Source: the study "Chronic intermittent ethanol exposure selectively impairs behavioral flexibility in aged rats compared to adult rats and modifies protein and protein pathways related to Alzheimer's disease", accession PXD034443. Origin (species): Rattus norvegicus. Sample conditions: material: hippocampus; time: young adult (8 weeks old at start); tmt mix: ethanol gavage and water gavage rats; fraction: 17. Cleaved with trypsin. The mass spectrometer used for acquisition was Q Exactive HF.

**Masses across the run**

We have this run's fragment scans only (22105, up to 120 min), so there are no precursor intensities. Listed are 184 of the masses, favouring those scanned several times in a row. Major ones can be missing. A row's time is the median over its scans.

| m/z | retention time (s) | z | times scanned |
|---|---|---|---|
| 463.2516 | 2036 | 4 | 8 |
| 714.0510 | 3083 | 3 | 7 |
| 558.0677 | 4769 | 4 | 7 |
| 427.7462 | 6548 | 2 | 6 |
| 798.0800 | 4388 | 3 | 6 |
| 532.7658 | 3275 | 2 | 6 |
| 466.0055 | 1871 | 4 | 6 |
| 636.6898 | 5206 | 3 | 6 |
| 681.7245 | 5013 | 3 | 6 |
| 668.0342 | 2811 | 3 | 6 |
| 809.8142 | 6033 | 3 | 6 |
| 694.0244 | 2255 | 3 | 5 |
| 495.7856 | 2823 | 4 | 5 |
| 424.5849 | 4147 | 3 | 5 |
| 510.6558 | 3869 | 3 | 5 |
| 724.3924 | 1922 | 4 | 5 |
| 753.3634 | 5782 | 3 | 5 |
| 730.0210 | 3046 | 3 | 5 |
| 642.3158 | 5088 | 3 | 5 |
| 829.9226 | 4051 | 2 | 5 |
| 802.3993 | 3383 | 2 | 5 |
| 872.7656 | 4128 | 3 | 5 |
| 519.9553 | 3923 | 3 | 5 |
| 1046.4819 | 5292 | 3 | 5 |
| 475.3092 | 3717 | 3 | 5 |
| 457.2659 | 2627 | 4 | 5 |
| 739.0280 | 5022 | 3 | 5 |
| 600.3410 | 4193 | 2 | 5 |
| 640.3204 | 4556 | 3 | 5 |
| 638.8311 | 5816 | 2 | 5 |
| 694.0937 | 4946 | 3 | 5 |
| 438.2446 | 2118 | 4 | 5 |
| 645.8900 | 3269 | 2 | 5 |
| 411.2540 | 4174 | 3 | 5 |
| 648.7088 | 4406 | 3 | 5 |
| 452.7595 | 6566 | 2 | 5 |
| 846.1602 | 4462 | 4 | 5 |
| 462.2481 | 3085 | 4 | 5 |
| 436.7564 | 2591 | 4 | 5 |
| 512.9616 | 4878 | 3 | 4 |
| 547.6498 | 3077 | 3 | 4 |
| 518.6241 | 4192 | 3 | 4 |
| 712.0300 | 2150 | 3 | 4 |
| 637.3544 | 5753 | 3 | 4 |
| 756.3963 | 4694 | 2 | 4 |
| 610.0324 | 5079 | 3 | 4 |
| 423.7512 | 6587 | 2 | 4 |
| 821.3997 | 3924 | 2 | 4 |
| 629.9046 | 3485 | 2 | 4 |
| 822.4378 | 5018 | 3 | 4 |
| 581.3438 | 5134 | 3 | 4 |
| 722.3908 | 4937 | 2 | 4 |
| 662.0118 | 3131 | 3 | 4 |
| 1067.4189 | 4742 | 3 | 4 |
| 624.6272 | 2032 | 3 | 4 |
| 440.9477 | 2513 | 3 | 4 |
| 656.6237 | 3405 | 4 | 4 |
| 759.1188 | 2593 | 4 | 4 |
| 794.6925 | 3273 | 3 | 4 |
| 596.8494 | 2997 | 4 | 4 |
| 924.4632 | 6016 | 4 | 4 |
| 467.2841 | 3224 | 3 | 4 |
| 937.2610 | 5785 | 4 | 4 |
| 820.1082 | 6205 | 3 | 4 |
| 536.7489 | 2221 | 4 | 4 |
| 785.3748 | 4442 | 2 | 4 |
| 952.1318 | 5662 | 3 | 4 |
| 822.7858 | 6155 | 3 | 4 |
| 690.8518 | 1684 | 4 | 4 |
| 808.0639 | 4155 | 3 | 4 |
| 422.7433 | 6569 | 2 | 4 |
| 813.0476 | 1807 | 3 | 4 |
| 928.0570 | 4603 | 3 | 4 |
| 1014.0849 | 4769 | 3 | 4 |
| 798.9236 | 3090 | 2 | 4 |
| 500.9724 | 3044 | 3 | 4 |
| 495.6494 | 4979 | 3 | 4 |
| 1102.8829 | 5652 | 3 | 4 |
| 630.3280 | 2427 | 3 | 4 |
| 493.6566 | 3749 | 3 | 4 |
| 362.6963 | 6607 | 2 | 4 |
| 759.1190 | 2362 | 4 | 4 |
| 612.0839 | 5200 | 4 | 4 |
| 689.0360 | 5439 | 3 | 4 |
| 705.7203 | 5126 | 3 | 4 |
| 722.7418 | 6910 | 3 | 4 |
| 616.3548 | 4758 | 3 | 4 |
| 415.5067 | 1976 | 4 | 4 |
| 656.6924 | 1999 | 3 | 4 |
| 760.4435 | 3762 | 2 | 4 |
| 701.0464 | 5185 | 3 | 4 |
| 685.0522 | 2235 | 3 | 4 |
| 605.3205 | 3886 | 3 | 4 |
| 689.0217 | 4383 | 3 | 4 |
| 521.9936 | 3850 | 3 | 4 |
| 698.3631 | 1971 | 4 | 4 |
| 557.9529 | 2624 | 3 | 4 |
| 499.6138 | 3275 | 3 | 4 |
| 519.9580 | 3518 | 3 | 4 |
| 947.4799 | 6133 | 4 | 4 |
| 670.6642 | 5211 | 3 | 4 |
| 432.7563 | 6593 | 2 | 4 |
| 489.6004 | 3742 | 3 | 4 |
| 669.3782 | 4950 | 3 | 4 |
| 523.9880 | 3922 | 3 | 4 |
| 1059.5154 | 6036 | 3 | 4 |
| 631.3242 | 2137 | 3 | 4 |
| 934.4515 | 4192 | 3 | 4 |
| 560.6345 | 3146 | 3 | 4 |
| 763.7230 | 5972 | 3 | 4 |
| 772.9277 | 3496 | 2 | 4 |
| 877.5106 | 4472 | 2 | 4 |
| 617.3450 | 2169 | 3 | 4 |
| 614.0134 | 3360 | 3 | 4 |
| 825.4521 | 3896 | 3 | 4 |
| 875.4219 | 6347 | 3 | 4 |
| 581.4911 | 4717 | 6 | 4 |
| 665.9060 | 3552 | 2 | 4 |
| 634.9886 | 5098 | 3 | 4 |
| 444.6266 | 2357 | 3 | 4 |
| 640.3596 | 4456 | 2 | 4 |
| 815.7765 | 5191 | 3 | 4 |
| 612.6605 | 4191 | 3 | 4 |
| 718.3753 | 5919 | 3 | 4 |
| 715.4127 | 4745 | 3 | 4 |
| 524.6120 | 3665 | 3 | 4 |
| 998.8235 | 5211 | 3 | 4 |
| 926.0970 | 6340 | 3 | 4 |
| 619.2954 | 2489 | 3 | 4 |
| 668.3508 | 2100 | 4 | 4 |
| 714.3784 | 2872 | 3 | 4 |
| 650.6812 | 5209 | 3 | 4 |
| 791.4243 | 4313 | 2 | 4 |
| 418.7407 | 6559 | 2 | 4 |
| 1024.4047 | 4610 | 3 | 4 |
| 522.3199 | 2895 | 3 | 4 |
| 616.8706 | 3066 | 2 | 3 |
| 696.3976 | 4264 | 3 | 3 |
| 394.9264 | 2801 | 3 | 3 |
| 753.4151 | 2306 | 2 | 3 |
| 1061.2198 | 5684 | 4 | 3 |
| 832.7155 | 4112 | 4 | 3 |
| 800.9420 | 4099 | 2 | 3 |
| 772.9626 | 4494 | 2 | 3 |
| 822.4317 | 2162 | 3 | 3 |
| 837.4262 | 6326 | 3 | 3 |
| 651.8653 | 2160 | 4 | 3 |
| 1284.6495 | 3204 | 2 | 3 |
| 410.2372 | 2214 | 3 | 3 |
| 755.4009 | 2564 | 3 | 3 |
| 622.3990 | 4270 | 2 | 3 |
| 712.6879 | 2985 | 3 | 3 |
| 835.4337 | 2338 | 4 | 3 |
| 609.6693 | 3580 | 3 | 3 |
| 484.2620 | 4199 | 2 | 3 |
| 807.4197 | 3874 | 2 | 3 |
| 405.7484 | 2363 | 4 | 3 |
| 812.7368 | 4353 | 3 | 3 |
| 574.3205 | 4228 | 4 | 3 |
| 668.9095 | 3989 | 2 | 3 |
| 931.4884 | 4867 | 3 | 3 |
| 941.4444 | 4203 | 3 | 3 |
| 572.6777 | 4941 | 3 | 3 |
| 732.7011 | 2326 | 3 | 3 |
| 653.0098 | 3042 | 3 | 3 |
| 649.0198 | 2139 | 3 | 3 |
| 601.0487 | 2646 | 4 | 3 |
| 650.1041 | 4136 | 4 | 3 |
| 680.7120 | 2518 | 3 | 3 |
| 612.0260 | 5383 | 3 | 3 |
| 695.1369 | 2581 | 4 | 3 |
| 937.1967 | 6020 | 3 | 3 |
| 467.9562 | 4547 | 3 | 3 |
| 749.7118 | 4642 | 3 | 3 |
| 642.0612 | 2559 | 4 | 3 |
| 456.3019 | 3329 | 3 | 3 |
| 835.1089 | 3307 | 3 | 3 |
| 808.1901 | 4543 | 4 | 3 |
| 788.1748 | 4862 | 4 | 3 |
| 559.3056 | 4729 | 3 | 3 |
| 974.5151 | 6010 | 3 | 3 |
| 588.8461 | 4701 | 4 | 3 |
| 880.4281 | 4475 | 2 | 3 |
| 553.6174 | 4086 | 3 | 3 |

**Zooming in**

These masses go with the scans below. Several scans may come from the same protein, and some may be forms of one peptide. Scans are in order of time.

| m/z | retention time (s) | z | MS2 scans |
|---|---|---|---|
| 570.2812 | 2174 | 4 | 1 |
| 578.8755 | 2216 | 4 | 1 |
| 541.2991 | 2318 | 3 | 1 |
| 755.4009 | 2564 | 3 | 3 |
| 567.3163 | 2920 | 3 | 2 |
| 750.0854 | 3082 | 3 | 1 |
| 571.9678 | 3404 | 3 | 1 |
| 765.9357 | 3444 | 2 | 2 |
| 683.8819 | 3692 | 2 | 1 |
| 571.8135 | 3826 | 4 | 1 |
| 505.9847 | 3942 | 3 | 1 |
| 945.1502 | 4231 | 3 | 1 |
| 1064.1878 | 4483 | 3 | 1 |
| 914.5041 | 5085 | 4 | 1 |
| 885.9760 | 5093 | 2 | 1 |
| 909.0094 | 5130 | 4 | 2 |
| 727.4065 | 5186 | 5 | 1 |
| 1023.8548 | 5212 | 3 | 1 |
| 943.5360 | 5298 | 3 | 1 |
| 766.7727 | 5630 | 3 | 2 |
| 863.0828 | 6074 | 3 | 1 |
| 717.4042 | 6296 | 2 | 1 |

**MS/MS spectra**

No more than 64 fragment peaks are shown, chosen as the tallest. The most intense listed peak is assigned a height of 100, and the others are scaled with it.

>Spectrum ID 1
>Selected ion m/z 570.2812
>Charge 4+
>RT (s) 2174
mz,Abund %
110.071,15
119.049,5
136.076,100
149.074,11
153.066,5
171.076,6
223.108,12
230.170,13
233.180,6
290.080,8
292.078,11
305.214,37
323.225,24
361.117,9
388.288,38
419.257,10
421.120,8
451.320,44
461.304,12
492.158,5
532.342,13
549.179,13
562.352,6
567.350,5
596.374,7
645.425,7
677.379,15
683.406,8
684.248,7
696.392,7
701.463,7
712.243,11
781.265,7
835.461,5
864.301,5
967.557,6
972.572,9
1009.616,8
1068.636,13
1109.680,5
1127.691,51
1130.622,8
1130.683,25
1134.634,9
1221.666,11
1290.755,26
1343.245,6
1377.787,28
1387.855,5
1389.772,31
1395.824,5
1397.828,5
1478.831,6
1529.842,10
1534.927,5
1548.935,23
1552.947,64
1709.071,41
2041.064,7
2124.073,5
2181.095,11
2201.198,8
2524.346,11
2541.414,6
Peptide: unknown

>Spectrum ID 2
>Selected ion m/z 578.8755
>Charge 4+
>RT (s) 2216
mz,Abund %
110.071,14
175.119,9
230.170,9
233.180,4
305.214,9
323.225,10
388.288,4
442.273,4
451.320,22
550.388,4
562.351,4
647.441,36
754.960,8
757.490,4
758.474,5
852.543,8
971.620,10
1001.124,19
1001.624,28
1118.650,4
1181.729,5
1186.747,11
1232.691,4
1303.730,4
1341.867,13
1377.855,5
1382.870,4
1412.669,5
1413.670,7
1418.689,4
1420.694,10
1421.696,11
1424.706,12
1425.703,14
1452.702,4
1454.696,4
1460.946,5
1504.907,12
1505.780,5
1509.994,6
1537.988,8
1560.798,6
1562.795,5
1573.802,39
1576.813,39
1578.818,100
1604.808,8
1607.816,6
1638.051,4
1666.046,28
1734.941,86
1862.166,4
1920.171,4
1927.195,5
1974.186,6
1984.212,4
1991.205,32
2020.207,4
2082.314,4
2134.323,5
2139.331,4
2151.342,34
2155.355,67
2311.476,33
Peptide: [TMTpro]-K[TMTpro]DGK[TMTpro]PVQPVK[TMTpro] (prob. 99%)
Fragment ions:
ion	m/z
y3	647.441
b7	1666.046
y1	451.320
b4	1341.867
y6	971.620
intact tag	305.214
b2	852.543
b6	1537.988
a6	1509.994
y4-NH3	758.474
y8	1460.946
y2	550.388
b9	1862.166
y4-H2O	757.490
a7	1638.051

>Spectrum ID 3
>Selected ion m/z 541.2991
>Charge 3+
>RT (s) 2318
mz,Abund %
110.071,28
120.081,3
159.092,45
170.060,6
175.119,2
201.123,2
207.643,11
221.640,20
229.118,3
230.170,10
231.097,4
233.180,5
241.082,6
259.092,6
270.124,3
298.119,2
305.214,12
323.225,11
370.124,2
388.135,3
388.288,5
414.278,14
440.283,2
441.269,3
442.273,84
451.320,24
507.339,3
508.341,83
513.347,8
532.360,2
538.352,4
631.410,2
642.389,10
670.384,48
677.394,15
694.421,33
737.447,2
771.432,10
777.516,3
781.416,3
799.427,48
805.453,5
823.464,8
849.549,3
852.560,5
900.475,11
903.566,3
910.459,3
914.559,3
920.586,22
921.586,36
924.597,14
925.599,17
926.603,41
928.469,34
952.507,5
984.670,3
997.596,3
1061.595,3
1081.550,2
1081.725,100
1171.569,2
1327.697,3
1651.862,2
Peptide: [TMTpro]-HVEEEWGK[TMTpro] (prob. 99%)
Fragment ions:
ion	m/z
b1	442.273
y2	508.341
b3	670.384
b4	799.427
immonium W	159.092
b5	928.469
y3	694.421
immonium H	110.071
y1	451.320
b1^2+	221.640
y3-NH3	677.394
a1	414.278
intact tag	305.214
a5	900.475
a3	642.389
a4	771.432
a2	513.347
y4	823.464
EE internal	259.092
EE-H2O internal	241.082
y5	952.507
y4-H2O	805.453
EE-CO internal	231.097
VE internal	229.118
b5-H2O	910.459
b4-H2O	781.416
EEE internal	388.135
EEE-H2O internal	370.124
VE-CO internal	201.123
b7	1171.569
y6	1081.550

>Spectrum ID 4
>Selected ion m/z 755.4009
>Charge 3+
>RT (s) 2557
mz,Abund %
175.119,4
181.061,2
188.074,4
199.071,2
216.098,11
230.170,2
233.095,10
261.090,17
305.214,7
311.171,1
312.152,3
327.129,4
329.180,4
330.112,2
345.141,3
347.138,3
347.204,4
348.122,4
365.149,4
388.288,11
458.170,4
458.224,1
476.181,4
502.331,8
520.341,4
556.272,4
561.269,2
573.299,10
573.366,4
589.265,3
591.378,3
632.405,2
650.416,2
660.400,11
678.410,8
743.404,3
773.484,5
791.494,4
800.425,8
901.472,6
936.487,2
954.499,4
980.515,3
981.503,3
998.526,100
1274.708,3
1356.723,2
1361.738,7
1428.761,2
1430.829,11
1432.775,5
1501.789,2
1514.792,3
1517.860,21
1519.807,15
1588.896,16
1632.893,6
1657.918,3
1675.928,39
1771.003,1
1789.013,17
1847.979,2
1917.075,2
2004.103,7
Peptide: MESQLSASK[TMTpro]PTGGLPETAR (prob. 99%)
Fragment ions:
ion	m/z
y10	998.526
y14	1675.928
y12	1517.860
y15	1789.013
b2	261.090
y13	1588.896
SQ internal	216.098
y11	1430.829
a2	233.095
y5	573.299
y8	800.425
SASK[TMTpro] internal	678.410
SK[TMTpro]-H2O internal	502.331
intact tag	305.214
y17	2004.103
y9	901.472
b4	476.181
SQL internal	329.180
b4-H2O	458.170
b3	348.122
SK[TMTpro] internal	520.341
ESQ-H2O internal	327.129
ASK[TMTpro]-H2O internal	573.366
y5-NH3	556.272
y1	175.119
y3	347.204
y10-NH3	981.503
y10-H2O	980.515
y7	743.404
ASK[TMTpro] internal	591.378
b5	589.265
y14-H2O	1657.918
ESQ internal	345.141
b3-H2O	330.112
a5	561.269
y16	1917.075
ESQL internal	458.224
y15-H2O	1771.003
SQL-H2O internal	311.171

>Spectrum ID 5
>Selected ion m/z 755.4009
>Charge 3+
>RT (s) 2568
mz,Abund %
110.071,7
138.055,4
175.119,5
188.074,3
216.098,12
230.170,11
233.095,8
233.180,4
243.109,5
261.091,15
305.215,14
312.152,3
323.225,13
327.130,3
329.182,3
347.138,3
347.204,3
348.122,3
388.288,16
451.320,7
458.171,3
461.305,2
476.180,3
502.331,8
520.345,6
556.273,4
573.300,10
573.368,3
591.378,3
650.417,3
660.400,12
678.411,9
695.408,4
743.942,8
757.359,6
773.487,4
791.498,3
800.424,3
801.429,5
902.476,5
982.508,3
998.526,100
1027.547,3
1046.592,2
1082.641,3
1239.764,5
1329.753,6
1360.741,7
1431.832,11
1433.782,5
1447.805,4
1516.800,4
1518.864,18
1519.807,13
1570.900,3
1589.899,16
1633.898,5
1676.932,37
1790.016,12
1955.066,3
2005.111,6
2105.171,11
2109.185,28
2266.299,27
The same precursor as scan 4 and at about the same time. The peaks in common include scan 4's b2, b3, b4, y1, y3, y5, y8 and y10.
Peptide: MESQLSASK[TMTpro]PTGGLPETAR (prob. 90%)
Fragment ions:
ion	m/z
y10	998.526
b2	261.091
intact tag	305.215
TGG internal	216.098
y5	573.300
SASK[TMTpro] internal	678.411
a2	233.095
y1	175.119
y5-NH3	556.273
ASK[TMTpro]-H2O internal	573.368
b4	476.180
SQL internal	329.182
y8	800.424
y13-H2O	1570.900
b4-H2O	458.171
y3	347.204
b3	348.122
ASK[TMTpro] internal	591.378

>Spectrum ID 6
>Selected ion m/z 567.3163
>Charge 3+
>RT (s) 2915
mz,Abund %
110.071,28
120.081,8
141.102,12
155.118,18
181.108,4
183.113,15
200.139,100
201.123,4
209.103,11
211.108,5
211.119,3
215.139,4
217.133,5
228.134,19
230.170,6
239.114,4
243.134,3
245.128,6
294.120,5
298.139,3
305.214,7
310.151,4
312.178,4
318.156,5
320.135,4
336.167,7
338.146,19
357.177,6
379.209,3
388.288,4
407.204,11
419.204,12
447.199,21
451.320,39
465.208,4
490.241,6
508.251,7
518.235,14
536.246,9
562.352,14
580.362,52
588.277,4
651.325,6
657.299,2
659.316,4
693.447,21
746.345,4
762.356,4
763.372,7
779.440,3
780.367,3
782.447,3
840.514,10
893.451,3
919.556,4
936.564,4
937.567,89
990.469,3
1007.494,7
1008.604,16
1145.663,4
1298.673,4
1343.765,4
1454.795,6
Peptide: NIEPTHAPFIEK[TMTpro] (prob. 99%)
Fragment ions:
ion	m/z
a2	200.139
y5	937.567
y2	580.362
y1	451.320
immonium H	110.071
y3	693.447
b2	228.134
y6	1008.604
y2-H2O	562.352
PTHA internal	407.204
HA internal	209.103
y4	840.514
immonium F	120.081
b9	1007.494
intact tag	305.214
b7	763.372
PTH internal	336.167
b3	357.177
PF internal	245.128
PTHAPF internal	651.325
y10-H2O	1454.795
b2-NH3	211.108
PF-CO internal	217.133
PTH-H2O internal	318.156
y7	1145.663
IE-CO internal	215.139
TH internal	239.114
b7-NH3	746.345
y5-H2O	919.556
THA internal	310.151
EPTH internal	465.208
HA-CO internal	181.108
y9	1343.765
b9-NH3	990.469
TH-CO internal	211.119
IE internal	243.134

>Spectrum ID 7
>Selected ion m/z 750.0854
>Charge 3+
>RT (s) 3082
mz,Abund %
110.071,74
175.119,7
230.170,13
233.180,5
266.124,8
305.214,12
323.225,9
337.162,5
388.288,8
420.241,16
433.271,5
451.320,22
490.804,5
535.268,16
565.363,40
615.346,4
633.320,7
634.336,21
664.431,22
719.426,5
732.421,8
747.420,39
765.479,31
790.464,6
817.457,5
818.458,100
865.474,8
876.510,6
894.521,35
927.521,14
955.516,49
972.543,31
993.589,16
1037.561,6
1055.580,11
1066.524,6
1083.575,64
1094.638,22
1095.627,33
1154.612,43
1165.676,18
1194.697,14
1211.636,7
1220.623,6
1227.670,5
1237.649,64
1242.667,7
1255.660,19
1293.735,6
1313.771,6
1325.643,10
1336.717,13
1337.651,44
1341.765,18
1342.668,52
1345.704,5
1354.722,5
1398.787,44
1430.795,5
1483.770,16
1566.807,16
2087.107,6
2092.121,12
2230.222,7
Peptide: [TMTpro]-N[Deamidated]DVLAHQATVETVNK[TMTpro] (prob. 99%)
Fragment ions:
ion	m/z
b5	818.458
immonium H	110.071
b7	1083.575
b9-H2O	1237.649
b6	955.516
b8	1154.612
y2	565.363
b4	747.420
y5	894.521
y4	765.479
y3	664.431
y7	1094.638
y1	451.320
b3	634.336
b9	1255.660
y8	1165.676
b11	1483.770
y6	993.589
b2	535.268
b1	420.241
b12-H2O	1566.807
a6	927.521
b10-H2O	1336.717
intact tag	305.214
a7	1055.580
HQ internal	266.124
a5	790.464
y5-H2O	876.510
y9	1293.735
y10	1430.795
a4	719.426
b10	1354.722
AHQ internal	337.162
a9	1227.670

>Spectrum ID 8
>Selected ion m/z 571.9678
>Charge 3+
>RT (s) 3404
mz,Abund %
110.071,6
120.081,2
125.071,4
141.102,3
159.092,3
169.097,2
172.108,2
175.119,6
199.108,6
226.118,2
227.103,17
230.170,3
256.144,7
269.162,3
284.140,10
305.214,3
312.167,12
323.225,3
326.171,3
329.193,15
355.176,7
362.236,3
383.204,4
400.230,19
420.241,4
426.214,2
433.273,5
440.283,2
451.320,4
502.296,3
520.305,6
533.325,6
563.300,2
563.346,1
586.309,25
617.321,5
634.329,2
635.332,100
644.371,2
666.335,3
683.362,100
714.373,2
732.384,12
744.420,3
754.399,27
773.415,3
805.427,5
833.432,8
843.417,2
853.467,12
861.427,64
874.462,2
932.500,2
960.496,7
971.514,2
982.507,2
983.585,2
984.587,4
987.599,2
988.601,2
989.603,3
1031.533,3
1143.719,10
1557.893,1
Peptide: [TMTpro]-GASDPEVAPWAPGR (prob. 99%)
Fragment ions:
ion	m/z
y6	683.362
b4	635.332
b6	861.427
y7	754.399
y5	586.309
y4	400.230
PE internal	227.103
y3	329.193
y8	853.467
y3-NH3	312.167
b5	732.384
PW internal	284.140
a6	833.432
PW-CO internal	256.144
APW internal	355.176
b7	960.496
b3	520.305
y1	175.119
PE-CO internal	199.108
b2	433.273
b4-H2O	617.321
y4-NH3	383.204
b1	362.236
b3-H2O	502.296
immonium W	159.092
intact tag	305.214
b8	1031.533
y6-NH3	666.335
AP-CO internal	141.102
PEV internal	326.171
b6-H2O	843.417
y9	982.507
AP internal	169.097
a7	932.500
APWA internal	426.214
APG internal	226.118
b5-H2O	714.373

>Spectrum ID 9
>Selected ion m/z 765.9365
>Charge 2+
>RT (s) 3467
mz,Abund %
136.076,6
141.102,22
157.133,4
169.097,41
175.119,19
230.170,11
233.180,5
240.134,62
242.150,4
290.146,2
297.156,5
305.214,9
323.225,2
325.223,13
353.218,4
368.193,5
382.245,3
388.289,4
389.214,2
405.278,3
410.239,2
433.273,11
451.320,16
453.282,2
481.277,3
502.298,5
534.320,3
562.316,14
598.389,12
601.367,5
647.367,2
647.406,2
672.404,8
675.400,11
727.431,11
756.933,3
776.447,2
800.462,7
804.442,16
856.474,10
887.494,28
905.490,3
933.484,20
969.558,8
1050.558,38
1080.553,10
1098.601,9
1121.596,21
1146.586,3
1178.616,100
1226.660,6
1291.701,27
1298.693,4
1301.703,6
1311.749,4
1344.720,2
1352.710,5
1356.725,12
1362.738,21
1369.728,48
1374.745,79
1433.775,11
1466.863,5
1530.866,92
Peptide: [TMTpro]-QELEEFK[TMTpro] (prob. 99%)
Fragment ions:
ion	m/z
prec	1530.866
b5	933.484
y1	451.320
b4	804.442
b2	562.316
y2	598.389
y3	727.431
b1	433.273
b3	675.400
b6	1080.553
y4	856.474
intact tag	305.214
y6	1098.601
y5	969.558
a1	405.278
a5	905.490
a2	534.320
prec-H2O^2+	756.933
a4	776.447
a3	647.406

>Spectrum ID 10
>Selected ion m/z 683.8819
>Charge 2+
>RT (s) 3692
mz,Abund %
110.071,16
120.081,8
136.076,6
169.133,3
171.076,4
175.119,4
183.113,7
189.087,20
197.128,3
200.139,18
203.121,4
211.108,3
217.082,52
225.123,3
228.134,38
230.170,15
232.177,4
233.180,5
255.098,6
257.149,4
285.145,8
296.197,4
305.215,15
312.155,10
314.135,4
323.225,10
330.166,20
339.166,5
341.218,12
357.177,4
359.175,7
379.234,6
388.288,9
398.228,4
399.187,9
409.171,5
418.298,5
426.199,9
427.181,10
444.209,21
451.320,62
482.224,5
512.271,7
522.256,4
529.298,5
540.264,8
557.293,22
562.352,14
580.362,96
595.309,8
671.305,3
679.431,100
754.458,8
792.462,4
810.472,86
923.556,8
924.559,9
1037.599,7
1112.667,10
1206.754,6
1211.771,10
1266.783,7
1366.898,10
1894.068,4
Peptide: SELNLMVEK[TMTpro] (prob. 99%)
Fragment ions:
ion	m/z
y3	679.431
y2	580.362
y4	810.472
y1	451.320
b2	217.082
LN internal	228.134
b5	557.293
b4	444.209
b3	330.166
a2	189.087
LN-CO internal	200.139
intact tag	305.215
y2-H2O	562.352
LNL internal	341.218
b4-NH3	427.181
b3-H2O	312.155
y5 13C	924.559
b4-H2O	426.199
y5	923.556
b5-NH3	540.264
y6	1037.599
NLM internal	359.175
a5	529.298
ELN-H2O internal	339.166
ELN internal	357.177
y4-H2O	792.462
b6-NH3	671.305

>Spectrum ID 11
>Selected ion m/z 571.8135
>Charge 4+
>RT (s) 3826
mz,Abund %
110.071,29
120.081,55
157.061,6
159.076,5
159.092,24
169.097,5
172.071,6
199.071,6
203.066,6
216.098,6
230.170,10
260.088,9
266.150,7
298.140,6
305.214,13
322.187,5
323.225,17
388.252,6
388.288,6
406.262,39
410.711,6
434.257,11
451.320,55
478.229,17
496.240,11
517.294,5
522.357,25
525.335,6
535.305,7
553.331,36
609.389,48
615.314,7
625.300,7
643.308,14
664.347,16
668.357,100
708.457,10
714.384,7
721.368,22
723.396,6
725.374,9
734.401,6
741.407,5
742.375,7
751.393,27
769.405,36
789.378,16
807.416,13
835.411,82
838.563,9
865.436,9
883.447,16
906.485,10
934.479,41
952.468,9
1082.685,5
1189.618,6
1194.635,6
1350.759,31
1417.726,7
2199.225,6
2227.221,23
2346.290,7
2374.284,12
Peptide: [TMTpro]-ETEGNVPPAETFVSAK[TMTpro] (prob. 99%)
Fragment ions:
ion	m/z
b5	835.411
immonium F	120.081
y1	451.320
y3	609.389
b6	934.479
a1	406.262
y10	1350.759
y2	522.357
b4	721.368
b3	664.347
PPAETF internal	643.308
intact tag	305.214
a5	807.416
PPAET internal	496.240
b1	434.257
y4	708.457
a6	906.485
PPA internal	266.150
b2	535.305
GN internal	172.071
PAE internal	298.140
PA internal	169.097
b2-H2O	517.294
SA internal	159.076

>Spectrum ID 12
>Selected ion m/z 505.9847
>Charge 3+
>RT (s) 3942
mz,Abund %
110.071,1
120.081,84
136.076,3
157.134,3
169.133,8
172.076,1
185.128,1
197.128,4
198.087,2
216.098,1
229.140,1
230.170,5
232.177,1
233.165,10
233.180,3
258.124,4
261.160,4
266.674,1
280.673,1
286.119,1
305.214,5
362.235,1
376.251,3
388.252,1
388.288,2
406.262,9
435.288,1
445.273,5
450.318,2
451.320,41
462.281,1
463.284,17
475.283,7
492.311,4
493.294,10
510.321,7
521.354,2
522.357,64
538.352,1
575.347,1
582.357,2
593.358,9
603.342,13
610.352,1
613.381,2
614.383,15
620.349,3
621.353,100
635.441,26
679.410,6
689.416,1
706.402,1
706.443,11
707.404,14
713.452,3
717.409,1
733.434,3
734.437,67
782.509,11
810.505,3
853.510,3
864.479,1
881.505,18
Peptide: [TMTpro]-TSQIFLAK[TMTpro] (prob. 99%)
Fragment ions:
ion	m/z
b3	621.353
immonium F	120.081
b4	734.437
y2	522.357
y1	451.320
y3	635.441
b5	881.505
b3-H2O	603.342
y4	782.509
a4	706.443
b2	493.294
IF-CO internal	233.165
a3	593.358
b1	406.262
b2-H2O	475.283
intact tag	305.214
IF internal	261.160
a5	853.510
LA-CO internal	157.134
SQ-H2O internal	198.087
LA internal	185.128
b4-NH3	717.409
SQ internal	216.098
b5-NH3	864.479

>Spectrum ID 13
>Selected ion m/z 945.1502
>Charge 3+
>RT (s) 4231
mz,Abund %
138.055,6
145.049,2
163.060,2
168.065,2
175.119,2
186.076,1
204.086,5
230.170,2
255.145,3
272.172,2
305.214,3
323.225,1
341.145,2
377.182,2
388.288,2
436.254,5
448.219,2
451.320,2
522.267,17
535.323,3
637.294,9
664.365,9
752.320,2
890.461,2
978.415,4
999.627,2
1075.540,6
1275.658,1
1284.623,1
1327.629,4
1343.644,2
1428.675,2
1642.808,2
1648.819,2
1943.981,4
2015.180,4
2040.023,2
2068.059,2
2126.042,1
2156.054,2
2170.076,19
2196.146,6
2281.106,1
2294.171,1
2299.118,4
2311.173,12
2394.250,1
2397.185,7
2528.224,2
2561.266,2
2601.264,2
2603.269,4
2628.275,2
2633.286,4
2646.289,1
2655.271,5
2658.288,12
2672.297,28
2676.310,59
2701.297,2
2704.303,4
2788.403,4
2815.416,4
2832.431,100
Peptide: [TMTpro]-MVEPENAVTITPLRPEDDYSPR (prob. 99%)
Fragment ions:
ion	m/z
y19	2170.076
y4	522.267
y5	637.294
b3	664.365
b7	1075.540
b1	436.254
y8	978.415
y20	2299.118
y17	1943.981
y11-NH3	1327.629
b2	535.323
y2-NH3	255.145
intact tag	305.214
y12-NH3	1428.675
y6	752.320
y1	175.119
y14-NH3	1642.808
b5	890.461
y2	272.172
PEN internal	341.145
y20-H2O	2281.106
b9	1275.658
b18-H2O	2294.171

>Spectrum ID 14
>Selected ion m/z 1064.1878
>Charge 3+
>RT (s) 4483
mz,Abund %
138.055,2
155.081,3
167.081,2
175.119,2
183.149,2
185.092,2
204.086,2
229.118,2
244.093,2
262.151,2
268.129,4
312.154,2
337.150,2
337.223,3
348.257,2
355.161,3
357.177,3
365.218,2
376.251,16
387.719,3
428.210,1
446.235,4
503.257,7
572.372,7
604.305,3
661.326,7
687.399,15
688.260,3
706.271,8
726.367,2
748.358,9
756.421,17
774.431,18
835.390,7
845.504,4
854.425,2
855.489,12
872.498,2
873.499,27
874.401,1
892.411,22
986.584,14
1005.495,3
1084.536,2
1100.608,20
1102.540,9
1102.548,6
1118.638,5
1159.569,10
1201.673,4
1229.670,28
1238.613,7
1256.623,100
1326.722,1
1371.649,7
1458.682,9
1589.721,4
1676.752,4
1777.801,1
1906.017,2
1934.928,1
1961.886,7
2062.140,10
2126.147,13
Peptide: [TMTpro]-APVDSVLDQPSTSMSDPGPLGSSGTGPSSR (prob. 99%)
Fragment ions:
ion	m/z
y14	1256.623
b9	1229.670
b6	873.499
y10	892.411
b5	774.431
b5-H2O	756.421
b1	376.251
b4	687.399
b7	986.584
b6-H2O	855.489
y13	1159.569
y16	1458.682
y8	748.358
y5	503.257
y21	1961.886
y9	835.390
y7	661.326
y15	1371.649
b3	572.372
y14-H2O	1238.613
y12	1102.548
y18	1676.752
y4	446.235
a6	845.504
a9	1201.673
y17	1589.721
y11	1005.495
y6	604.305
LDQ internal	357.177
PG internal	155.081
y1	175.119
PS internal	185.092
y12-H2O	1084.536
LD internal	229.118
y2	262.151
a1	348.257
DQ internal	244.093
PVD internal	312.154
PGPL internal	365.218
PS-H2O internal	167.081
y19	1777.801
b16	1934.928
b10	1326.722
y10-H2O	874.401

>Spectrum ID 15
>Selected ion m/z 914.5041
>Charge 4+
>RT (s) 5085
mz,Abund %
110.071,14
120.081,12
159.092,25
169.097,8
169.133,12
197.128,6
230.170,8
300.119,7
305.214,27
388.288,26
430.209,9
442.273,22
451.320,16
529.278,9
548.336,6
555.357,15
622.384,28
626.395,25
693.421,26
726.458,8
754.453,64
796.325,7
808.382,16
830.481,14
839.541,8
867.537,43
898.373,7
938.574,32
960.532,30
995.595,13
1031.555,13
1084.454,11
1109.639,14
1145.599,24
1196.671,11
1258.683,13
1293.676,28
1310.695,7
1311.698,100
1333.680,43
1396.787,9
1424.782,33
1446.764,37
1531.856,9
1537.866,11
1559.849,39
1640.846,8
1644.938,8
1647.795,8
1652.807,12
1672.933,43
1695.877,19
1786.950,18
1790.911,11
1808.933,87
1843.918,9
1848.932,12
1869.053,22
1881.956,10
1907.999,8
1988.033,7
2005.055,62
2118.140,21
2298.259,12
Peptide: no reliable match

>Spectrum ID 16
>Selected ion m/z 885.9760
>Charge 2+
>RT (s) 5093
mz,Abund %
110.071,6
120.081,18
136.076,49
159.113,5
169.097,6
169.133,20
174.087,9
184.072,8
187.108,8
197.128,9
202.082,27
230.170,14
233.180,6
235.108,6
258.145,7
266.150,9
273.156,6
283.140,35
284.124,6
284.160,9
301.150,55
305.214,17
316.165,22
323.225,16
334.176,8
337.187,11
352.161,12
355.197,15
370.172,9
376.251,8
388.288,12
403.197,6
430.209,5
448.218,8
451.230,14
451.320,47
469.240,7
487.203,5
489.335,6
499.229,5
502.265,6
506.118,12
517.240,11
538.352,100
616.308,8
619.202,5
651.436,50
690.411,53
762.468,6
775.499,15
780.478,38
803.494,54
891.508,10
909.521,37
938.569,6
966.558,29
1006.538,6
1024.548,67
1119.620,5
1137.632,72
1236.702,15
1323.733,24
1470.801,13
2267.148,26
Peptide: NSVFSVLDEEISK[TMTpro] (prob. 99%)
Fragment ions:
ion	m/z
y2	538.352
y7	1137.632
y6	1024.548
b3	301.150
y3	651.436
y1	451.320
y4	780.478
y5	909.521
b3-H2O	283.140
b2	202.082
y9	1323.733
SVF-H2O internal	316.165
immonium F	120.081
intact tag	305.214
y8	1236.702
y10	1470.801
b5-H2O	517.240
y5-H2O	891.508
a2	174.087
b4	448.218
b6-H2O	616.308
SV internal	187.108
SVF internal	334.176
b2-H2O	184.072
b3-NH3	284.124
FS internal	235.108
SV-H2O internal	169.097
y4-H2O	762.468
y6-H2O	1006.538
a3	273.156
b4-H2O	430.209
y7-H2O	1119.620
SV-CO internal	159.113
LDEE internal	487.203

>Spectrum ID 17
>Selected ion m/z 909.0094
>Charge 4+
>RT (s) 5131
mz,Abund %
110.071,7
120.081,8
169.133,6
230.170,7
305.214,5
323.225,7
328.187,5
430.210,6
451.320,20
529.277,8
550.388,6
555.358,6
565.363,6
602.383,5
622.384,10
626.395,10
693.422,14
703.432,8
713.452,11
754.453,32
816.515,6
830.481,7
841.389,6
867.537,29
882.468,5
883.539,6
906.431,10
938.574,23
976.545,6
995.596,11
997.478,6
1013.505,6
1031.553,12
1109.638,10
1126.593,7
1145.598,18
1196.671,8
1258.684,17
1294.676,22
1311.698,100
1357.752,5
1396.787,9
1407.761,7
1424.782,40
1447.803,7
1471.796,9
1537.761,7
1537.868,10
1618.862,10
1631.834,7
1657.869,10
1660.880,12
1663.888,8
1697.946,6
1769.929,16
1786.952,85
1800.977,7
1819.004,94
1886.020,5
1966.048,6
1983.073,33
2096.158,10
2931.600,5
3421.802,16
Peptide: [TMTpro]-HIAQLAGNSDLILPVPAFNVINGGSHAGNK[TMTpro] (prob. 99%)
Fragment ions:
ion	m/z
b10	1311.698
y15	1786.952
b11	1424.782
y17	1983.073
b4	754.453
b5	867.537
b6	938.574
b10-NH3	1294.676
y1	451.320
y9	1145.598
y10	1258.684
y15-NH3	1769.929
y4	693.422
y8	1031.553
b7	995.596
b3	626.395
b12	1537.868
y13	1618.862
y3	622.384
b8	1109.638
y18	2096.158
y12	1471.796
a11	1396.787
b9	1196.671
PAFNV internal	529.277
immonium F	120.081
immonium H	110.071
b11-NH3	1407.761
y5	830.481
y17-NH3	1966.048
b2	555.358
PAFN internal	430.210
y2	565.363
intact tag	305.214
y11	1357.752
y16	1886.020

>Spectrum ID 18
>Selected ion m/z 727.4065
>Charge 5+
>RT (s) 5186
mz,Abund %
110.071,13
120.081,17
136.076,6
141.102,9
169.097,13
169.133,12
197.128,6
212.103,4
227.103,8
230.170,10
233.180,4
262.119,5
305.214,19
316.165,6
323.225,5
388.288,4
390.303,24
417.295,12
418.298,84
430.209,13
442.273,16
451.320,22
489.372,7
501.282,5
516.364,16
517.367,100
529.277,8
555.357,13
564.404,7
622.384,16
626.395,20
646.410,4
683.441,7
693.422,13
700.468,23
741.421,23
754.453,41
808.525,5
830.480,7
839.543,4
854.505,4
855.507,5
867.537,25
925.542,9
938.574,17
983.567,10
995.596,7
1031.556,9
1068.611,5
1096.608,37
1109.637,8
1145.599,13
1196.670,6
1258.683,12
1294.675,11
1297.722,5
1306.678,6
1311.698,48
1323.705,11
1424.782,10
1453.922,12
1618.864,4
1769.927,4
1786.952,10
Same neutral mass as scan 17, in a different charge state. The peaks in common include scan 17's y3, y4, y5, y8, y9, y10, y13 and y15.
Peptide: [TMTpro]-HIAQLAGNSDLILPVPAFNVINGGSHAGNK[TMTpro] (prob. 99%)
Fragment ions:
ion	m/z
b10	1311.698
b4	754.453
y19-NH3^2+	1096.608
b5	867.537
y1	451.320
b3	626.395
intact tag	305.214
immonium F	120.081
b6	938.574
b1	442.273
y3	622.384
immonium H	110.071
PA internal	169.097
y4	693.422
y9	1145.599
PAFN internal	430.209
b2	555.357
PV-CO internal	169.133
y10	1258.683
b10-NH3	1294.675
y15	1786.952
b11	1424.782
y8	1031.556
PA-CO internal	141.102
PAFNV internal	529.277
b8	1109.637
b7	995.596
y5	830.480
PV internal	197.128
b9	1196.670
PAF internal	316.165
FN internal	262.119
y15-NH3	1769.927
a5	839.543
y13	1618.864

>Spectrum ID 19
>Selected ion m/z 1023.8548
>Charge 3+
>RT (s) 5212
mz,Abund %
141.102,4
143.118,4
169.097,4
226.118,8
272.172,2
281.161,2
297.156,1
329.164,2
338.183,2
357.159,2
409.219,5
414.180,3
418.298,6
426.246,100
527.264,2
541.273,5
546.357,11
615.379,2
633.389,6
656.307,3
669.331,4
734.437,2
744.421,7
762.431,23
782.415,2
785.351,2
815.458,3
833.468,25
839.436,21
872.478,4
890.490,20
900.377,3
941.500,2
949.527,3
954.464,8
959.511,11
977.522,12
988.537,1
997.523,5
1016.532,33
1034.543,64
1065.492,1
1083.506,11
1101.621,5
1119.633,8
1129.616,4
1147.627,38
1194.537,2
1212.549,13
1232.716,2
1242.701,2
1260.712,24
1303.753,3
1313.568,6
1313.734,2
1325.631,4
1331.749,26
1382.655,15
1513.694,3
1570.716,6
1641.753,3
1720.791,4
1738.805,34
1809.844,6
Peptide: [TMTpro]-LQSEAGSGILAPAGMGLEEDGLQDPGPR (prob. 99%)
Fragment ions:
ion	m/z
y4	426.246
b8	1034.543
b9	1147.627
y17	1738.805
b8-H2O	1016.532
b11	1331.749
b5	833.468
b10	1260.712
b4	762.431
y8	839.436
b6	890.490
y13	1382.655
y11	1212.549
b7	977.522
b2	546.357
b7-H2O	959.511
y10	1083.506
y9	954.464
PAG internal	226.118
a9	1119.633
b4-H2O	744.421
y15	1570.716
b1	418.298
b3	633.389
y18	1809.844
y4-NH3	409.219
y5	541.273
y6	669.331
y12	1325.631
b9-H2O	1129.616
y17-H2O	1720.791
AP internal	169.097
AP-CO internal	141.102
b6-H2O	872.478
y14	1513.694
b5-H2O	815.458
y16	1641.753
a11	1303.753
PAGMG internal	414.180
a7	949.527
PAGMGL internal	527.264
b10-H2O	1242.701
PAGM internal	357.159
a4	734.437
b3-H2O	615.379
y11-H2O	1194.537
y7	782.415
b11-H2O	1313.734
a10	1232.716
y2	272.172
APAG internal	297.156
y10-H2O	1065.492

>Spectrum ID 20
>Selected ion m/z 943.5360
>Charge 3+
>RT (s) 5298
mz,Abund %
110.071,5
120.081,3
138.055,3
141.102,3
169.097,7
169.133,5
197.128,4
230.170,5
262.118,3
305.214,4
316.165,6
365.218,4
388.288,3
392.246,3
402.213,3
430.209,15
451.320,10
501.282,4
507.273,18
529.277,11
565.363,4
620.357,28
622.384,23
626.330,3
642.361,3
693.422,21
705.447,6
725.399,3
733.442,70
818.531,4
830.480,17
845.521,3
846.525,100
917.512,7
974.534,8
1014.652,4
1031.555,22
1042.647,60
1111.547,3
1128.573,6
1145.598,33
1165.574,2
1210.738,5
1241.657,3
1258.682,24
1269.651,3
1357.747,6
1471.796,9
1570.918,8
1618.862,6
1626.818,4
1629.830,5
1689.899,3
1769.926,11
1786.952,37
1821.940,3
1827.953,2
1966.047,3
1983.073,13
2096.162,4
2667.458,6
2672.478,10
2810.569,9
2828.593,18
Compared with scan 18, this peptide measures about 804.41 Da lighter. The peaks in common include that scan's y3, y4, y5, y8, y9, y10, y13 and y15. Shifted by that mass: scan 18's b11 to 620.357 (b3 here).
Peptide: [TMTpro]-SDLILPVPAFNVINGGSHAGNK[TMTpro] (prob. 99%)
Fragment ions:
ion	m/z
b5	846.525
b4	733.442
b7	1042.647
y15	1786.952
y9	1145.598
b3	620.357
y10	1258.682
y3	622.384
y8	1031.555
y4	693.422
prec	2828.593
b2	507.273
y5	830.480
PAFN internal	430.209
y17	1983.073
y15-NH3	1769.926
PAFNV internal	529.277
y1	451.320
y12	1471.796
b12	1570.918
y7	974.534
PA internal	169.097
y6	917.512
y11	1357.747
y9-NH3	1128.573
a4	705.447
y13	1618.862
PAF internal	316.165
PV-CO internal	169.133
immonium H	110.071
b9	1210.738
a7	1014.652
intact tag	305.214
PVPA internal	365.218
y18	2096.162
PV internal	197.128
a5	818.531
y2	565.363
immonium F	120.081
y17-NH3	1966.047
PA-CO internal	141.102
b1	392.246
y10-NH3	1241.657
PVPAFN internal	626.330
FN internal	262.118
PAFNVI internal	642.361
y14	1689.899

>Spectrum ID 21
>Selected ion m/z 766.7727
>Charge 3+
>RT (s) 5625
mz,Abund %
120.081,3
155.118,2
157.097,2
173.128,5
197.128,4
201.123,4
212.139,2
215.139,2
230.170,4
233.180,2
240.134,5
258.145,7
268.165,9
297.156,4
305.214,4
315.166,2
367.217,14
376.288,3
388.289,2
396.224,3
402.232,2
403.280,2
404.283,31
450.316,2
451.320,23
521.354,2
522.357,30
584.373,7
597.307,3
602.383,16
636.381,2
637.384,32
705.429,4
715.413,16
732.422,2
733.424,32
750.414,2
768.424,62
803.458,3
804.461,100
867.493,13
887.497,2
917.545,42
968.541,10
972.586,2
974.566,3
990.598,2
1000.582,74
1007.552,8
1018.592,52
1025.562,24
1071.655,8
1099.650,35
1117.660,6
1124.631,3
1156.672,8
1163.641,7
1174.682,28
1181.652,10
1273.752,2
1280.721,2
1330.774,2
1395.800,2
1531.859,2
Peptide: [TMTpro]-VPTMALTVGVGTVMDAK[TMTpro] (prob. 99%)
Fragment ions:
ion	m/z
b5	804.461
b7-H2O	1000.582
y4	768.424
b7	1018.592
b6	917.545
b8-H2O	1099.650
y3	637.384
b4	733.424
b1	404.283
y2	522.357
b9	1174.682
y7	1025.562
y1	451.320
b3	602.383
b4-H2O	715.413
y5	867.493
y6	968.541
y9	1181.652
b9-H2O	1156.672
y7-H2O	1007.552
b3-H2O	584.373
TVG internal	258.145
y9-H2O	1163.641
b8	1117.660
TVG-H2O internal	240.134
TV-CO internal	173.128
LT-H2O internal	197.128
a4	705.429
intact tag	305.214
TV internal	201.123
a1	376.288
y8	1124.631
b10	1273.752
VG internal	157.097
GVGT internal	315.166
LT internal	215.139
a7	990.598
y4-H2O	750.414
y10	1280.721
b11	1330.774

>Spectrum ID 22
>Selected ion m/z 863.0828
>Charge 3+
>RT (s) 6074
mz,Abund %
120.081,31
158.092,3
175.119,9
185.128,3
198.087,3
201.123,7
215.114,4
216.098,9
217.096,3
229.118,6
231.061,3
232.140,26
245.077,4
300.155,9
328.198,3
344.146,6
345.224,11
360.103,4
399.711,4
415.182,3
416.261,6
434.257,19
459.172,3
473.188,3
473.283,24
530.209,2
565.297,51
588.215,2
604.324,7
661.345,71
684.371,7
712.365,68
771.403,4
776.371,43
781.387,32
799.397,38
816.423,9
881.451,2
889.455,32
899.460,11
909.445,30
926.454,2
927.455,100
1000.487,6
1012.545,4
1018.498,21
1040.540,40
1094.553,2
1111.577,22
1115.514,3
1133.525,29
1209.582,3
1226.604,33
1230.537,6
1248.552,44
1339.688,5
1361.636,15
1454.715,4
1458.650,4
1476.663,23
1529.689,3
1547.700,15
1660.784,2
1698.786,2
Peptide: [TMTpro]-EMFSQLADLDDELDGMGAIGR (prob. 99%)
Fragment ions:
ion	m/z
b5	927.455
y7	661.345
b3	712.365
b2	565.297
y12	1248.552
y8	776.371
b6	1040.540
b4	799.397
b8	1226.604
y9	889.455
b4-H2O	781.387
immonium F	120.081
b5-H2O	909.445
y11	1133.525
y2	232.140
y5	473.283
y14	1476.663
b7	1111.577
y10	1018.498
b1	434.257
y13	1361.636
y15	1547.700
y3	345.224
a5	899.460
LAD internal	300.155
SQ internal	216.098
y1	175.119
DL-CO internal	201.123
a3	684.371
y6	604.324
y10-H2O	1000.487
DLD internal	344.146
DL internal	229.118
y4	416.261
y12-H2O	1230.537
b9	1339.688
DDE internal	360.103
DE internal	245.077
a6	1012.545
b10	1454.715
y2-NH3	215.114
a4	771.403
y14-H2O	1458.650
LDDE internal	473.188
b8-NH3	1209.582
SQ-H2O internal	198.087
y11-H2O	1115.514
y15-H2O	1529.689
DLDD internal	459.172
LA internal	185.128
y3-NH3	328.198
y1-NH3	158.092
DD internal	231.061
ADLD internal	415.182
b7-NH3	1094.553
y16	1660.784
b12	1698.786

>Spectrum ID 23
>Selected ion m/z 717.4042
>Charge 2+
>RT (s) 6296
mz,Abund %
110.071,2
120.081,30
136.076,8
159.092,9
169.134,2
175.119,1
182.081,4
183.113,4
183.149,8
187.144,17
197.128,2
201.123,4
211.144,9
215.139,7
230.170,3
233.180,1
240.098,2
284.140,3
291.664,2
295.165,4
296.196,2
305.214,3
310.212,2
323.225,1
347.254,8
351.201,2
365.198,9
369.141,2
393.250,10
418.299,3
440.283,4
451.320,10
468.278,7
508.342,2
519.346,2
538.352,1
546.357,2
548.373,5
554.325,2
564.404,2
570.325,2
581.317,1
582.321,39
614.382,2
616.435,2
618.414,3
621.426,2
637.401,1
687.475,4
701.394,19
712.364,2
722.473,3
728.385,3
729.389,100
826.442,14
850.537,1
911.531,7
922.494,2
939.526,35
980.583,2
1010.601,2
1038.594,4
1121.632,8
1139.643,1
Peptide: [TMTpro]-YNFPLVTLY (prob. 99%)
Fragment ions:
ion	m/z
b3	729.389
b2	582.321
b5	939.526
immonium F	120.081
a3	701.394
TL-CO internal	187.144
b4	826.442
PL internal	211.144
PL-CO internal	183.149
immonium Y	136.076
b7-H2O	1121.632
b1	468.278
a5	911.531
TL internal	215.139
b6	1038.594
y1	182.081
y2	295.165
VT internal	201.123
a1	440.283
VT-H2O internal	183.113
intact tag	305.214
PLV internal	310.212
b5-NH3	922.494
a6	1010.601
a2	554.325
TL-H2O internal	197.128
b3-NH3	712.364
b7	1139.643

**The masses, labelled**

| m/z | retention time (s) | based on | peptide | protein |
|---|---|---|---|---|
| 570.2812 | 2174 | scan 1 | unknown | - |
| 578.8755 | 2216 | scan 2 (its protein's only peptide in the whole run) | [TMTpro]-K[TMTpro]DGK[TMTpro]PVQPVK[TMTpro] | Zmat2 (rests on one peptide) |
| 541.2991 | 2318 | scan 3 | [TMTpro]-HVEEEWGK[TMTpro] | Macf1 |
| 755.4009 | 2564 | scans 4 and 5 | MESQLSASK[TMTpro]PTGGLPETAR | Macf1 |
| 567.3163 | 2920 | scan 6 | NIEPTHAPFIEK[TMTpro] | Macf1 |
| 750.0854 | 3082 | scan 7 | [TMTpro]-N[Deamidated]DVLAHQATVETVNK[TMTpro] | Macf1 |
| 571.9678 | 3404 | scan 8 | [TMTpro]-GASDPEVAPWAPGR | Mtch1 |
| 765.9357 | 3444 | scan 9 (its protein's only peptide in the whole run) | [TMTpro]-QELEEFK[TMTpro] | Pet100 (rests on one peptide) |
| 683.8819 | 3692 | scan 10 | SELNLMVEK[TMTpro] | Macf1 |
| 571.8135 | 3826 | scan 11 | [TMTpro]-ETEGNVPPAETFVSAK[TMTpro] | Macf1 |
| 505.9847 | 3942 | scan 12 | [TMTpro]-TSQIFLAK[TMTpro] | Macf1 |
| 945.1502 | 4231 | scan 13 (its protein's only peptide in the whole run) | [TMTpro]-MVEPENAVTITPLRPEDDYSPR | Scrib (rests on one peptide) |
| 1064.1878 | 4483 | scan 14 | [TMTpro]-APVDSVLDQPSTSMSDPGPLGSSGTGPSSR | Rab11fip5 |
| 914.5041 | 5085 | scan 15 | unknown | - |
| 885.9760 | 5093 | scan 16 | NSVFSVLDEEISK[TMTpro] | Macf1 |
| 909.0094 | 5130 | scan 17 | [TMTpro]-HIAQLAGNSDLILPVPAFNVINGGSHAGNK[TMTpro] | Eno2 |
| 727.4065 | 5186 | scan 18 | [TMTpro]-HIAQLAGNSDLILPVPAFNVINGGSHAGNK[TMTpro] | Eno2 |
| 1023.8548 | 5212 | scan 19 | [TMTpro]-LQSEAGSGILAPAGMGLEEDGLQDPGPR | Rab11fip5 |
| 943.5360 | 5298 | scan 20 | [TMTpro]-SDLILPVPAFNVINGGSHAGNK[TMTpro] | Eno2 |
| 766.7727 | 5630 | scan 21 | [TMTpro]-VPTMALTVGVGTVMDAK[TMTpro] | Gnpda1 |
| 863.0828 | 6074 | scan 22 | [TMTpro]-EMFSQLADLDDELDGMGAIGR | Macf1 |
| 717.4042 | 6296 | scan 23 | [TMTpro]-YNFPLVTLY | Acsl4 |

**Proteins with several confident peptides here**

- Scans 3, 4, 5, 6, 7, 10, 11, 12, 16 and 22: 9 peptides of Microtubule-actin cross-linking factor 1 (Macf1, D3ZHV2). These scans cover residues 400-407, 1133-1141, 1211-1223, 1487-1494, 2278-2293, 3068-3088, 4313-4327, 4393-4411 and 4990-5001 of its 5430 residues.
- Scans 14 and 19: 2 peptides of Rab11 family-interacting protein 5 (Rab11fip5, A0A0G2K1W1). These scans cover residues 651-678 and 706-735 of its 1317 residues.
- Scans 17, 18 and 20: 2 peptides of Gamma-enolase (Eno2, P07323). These scans cover residues 133-162 of its 434 residues.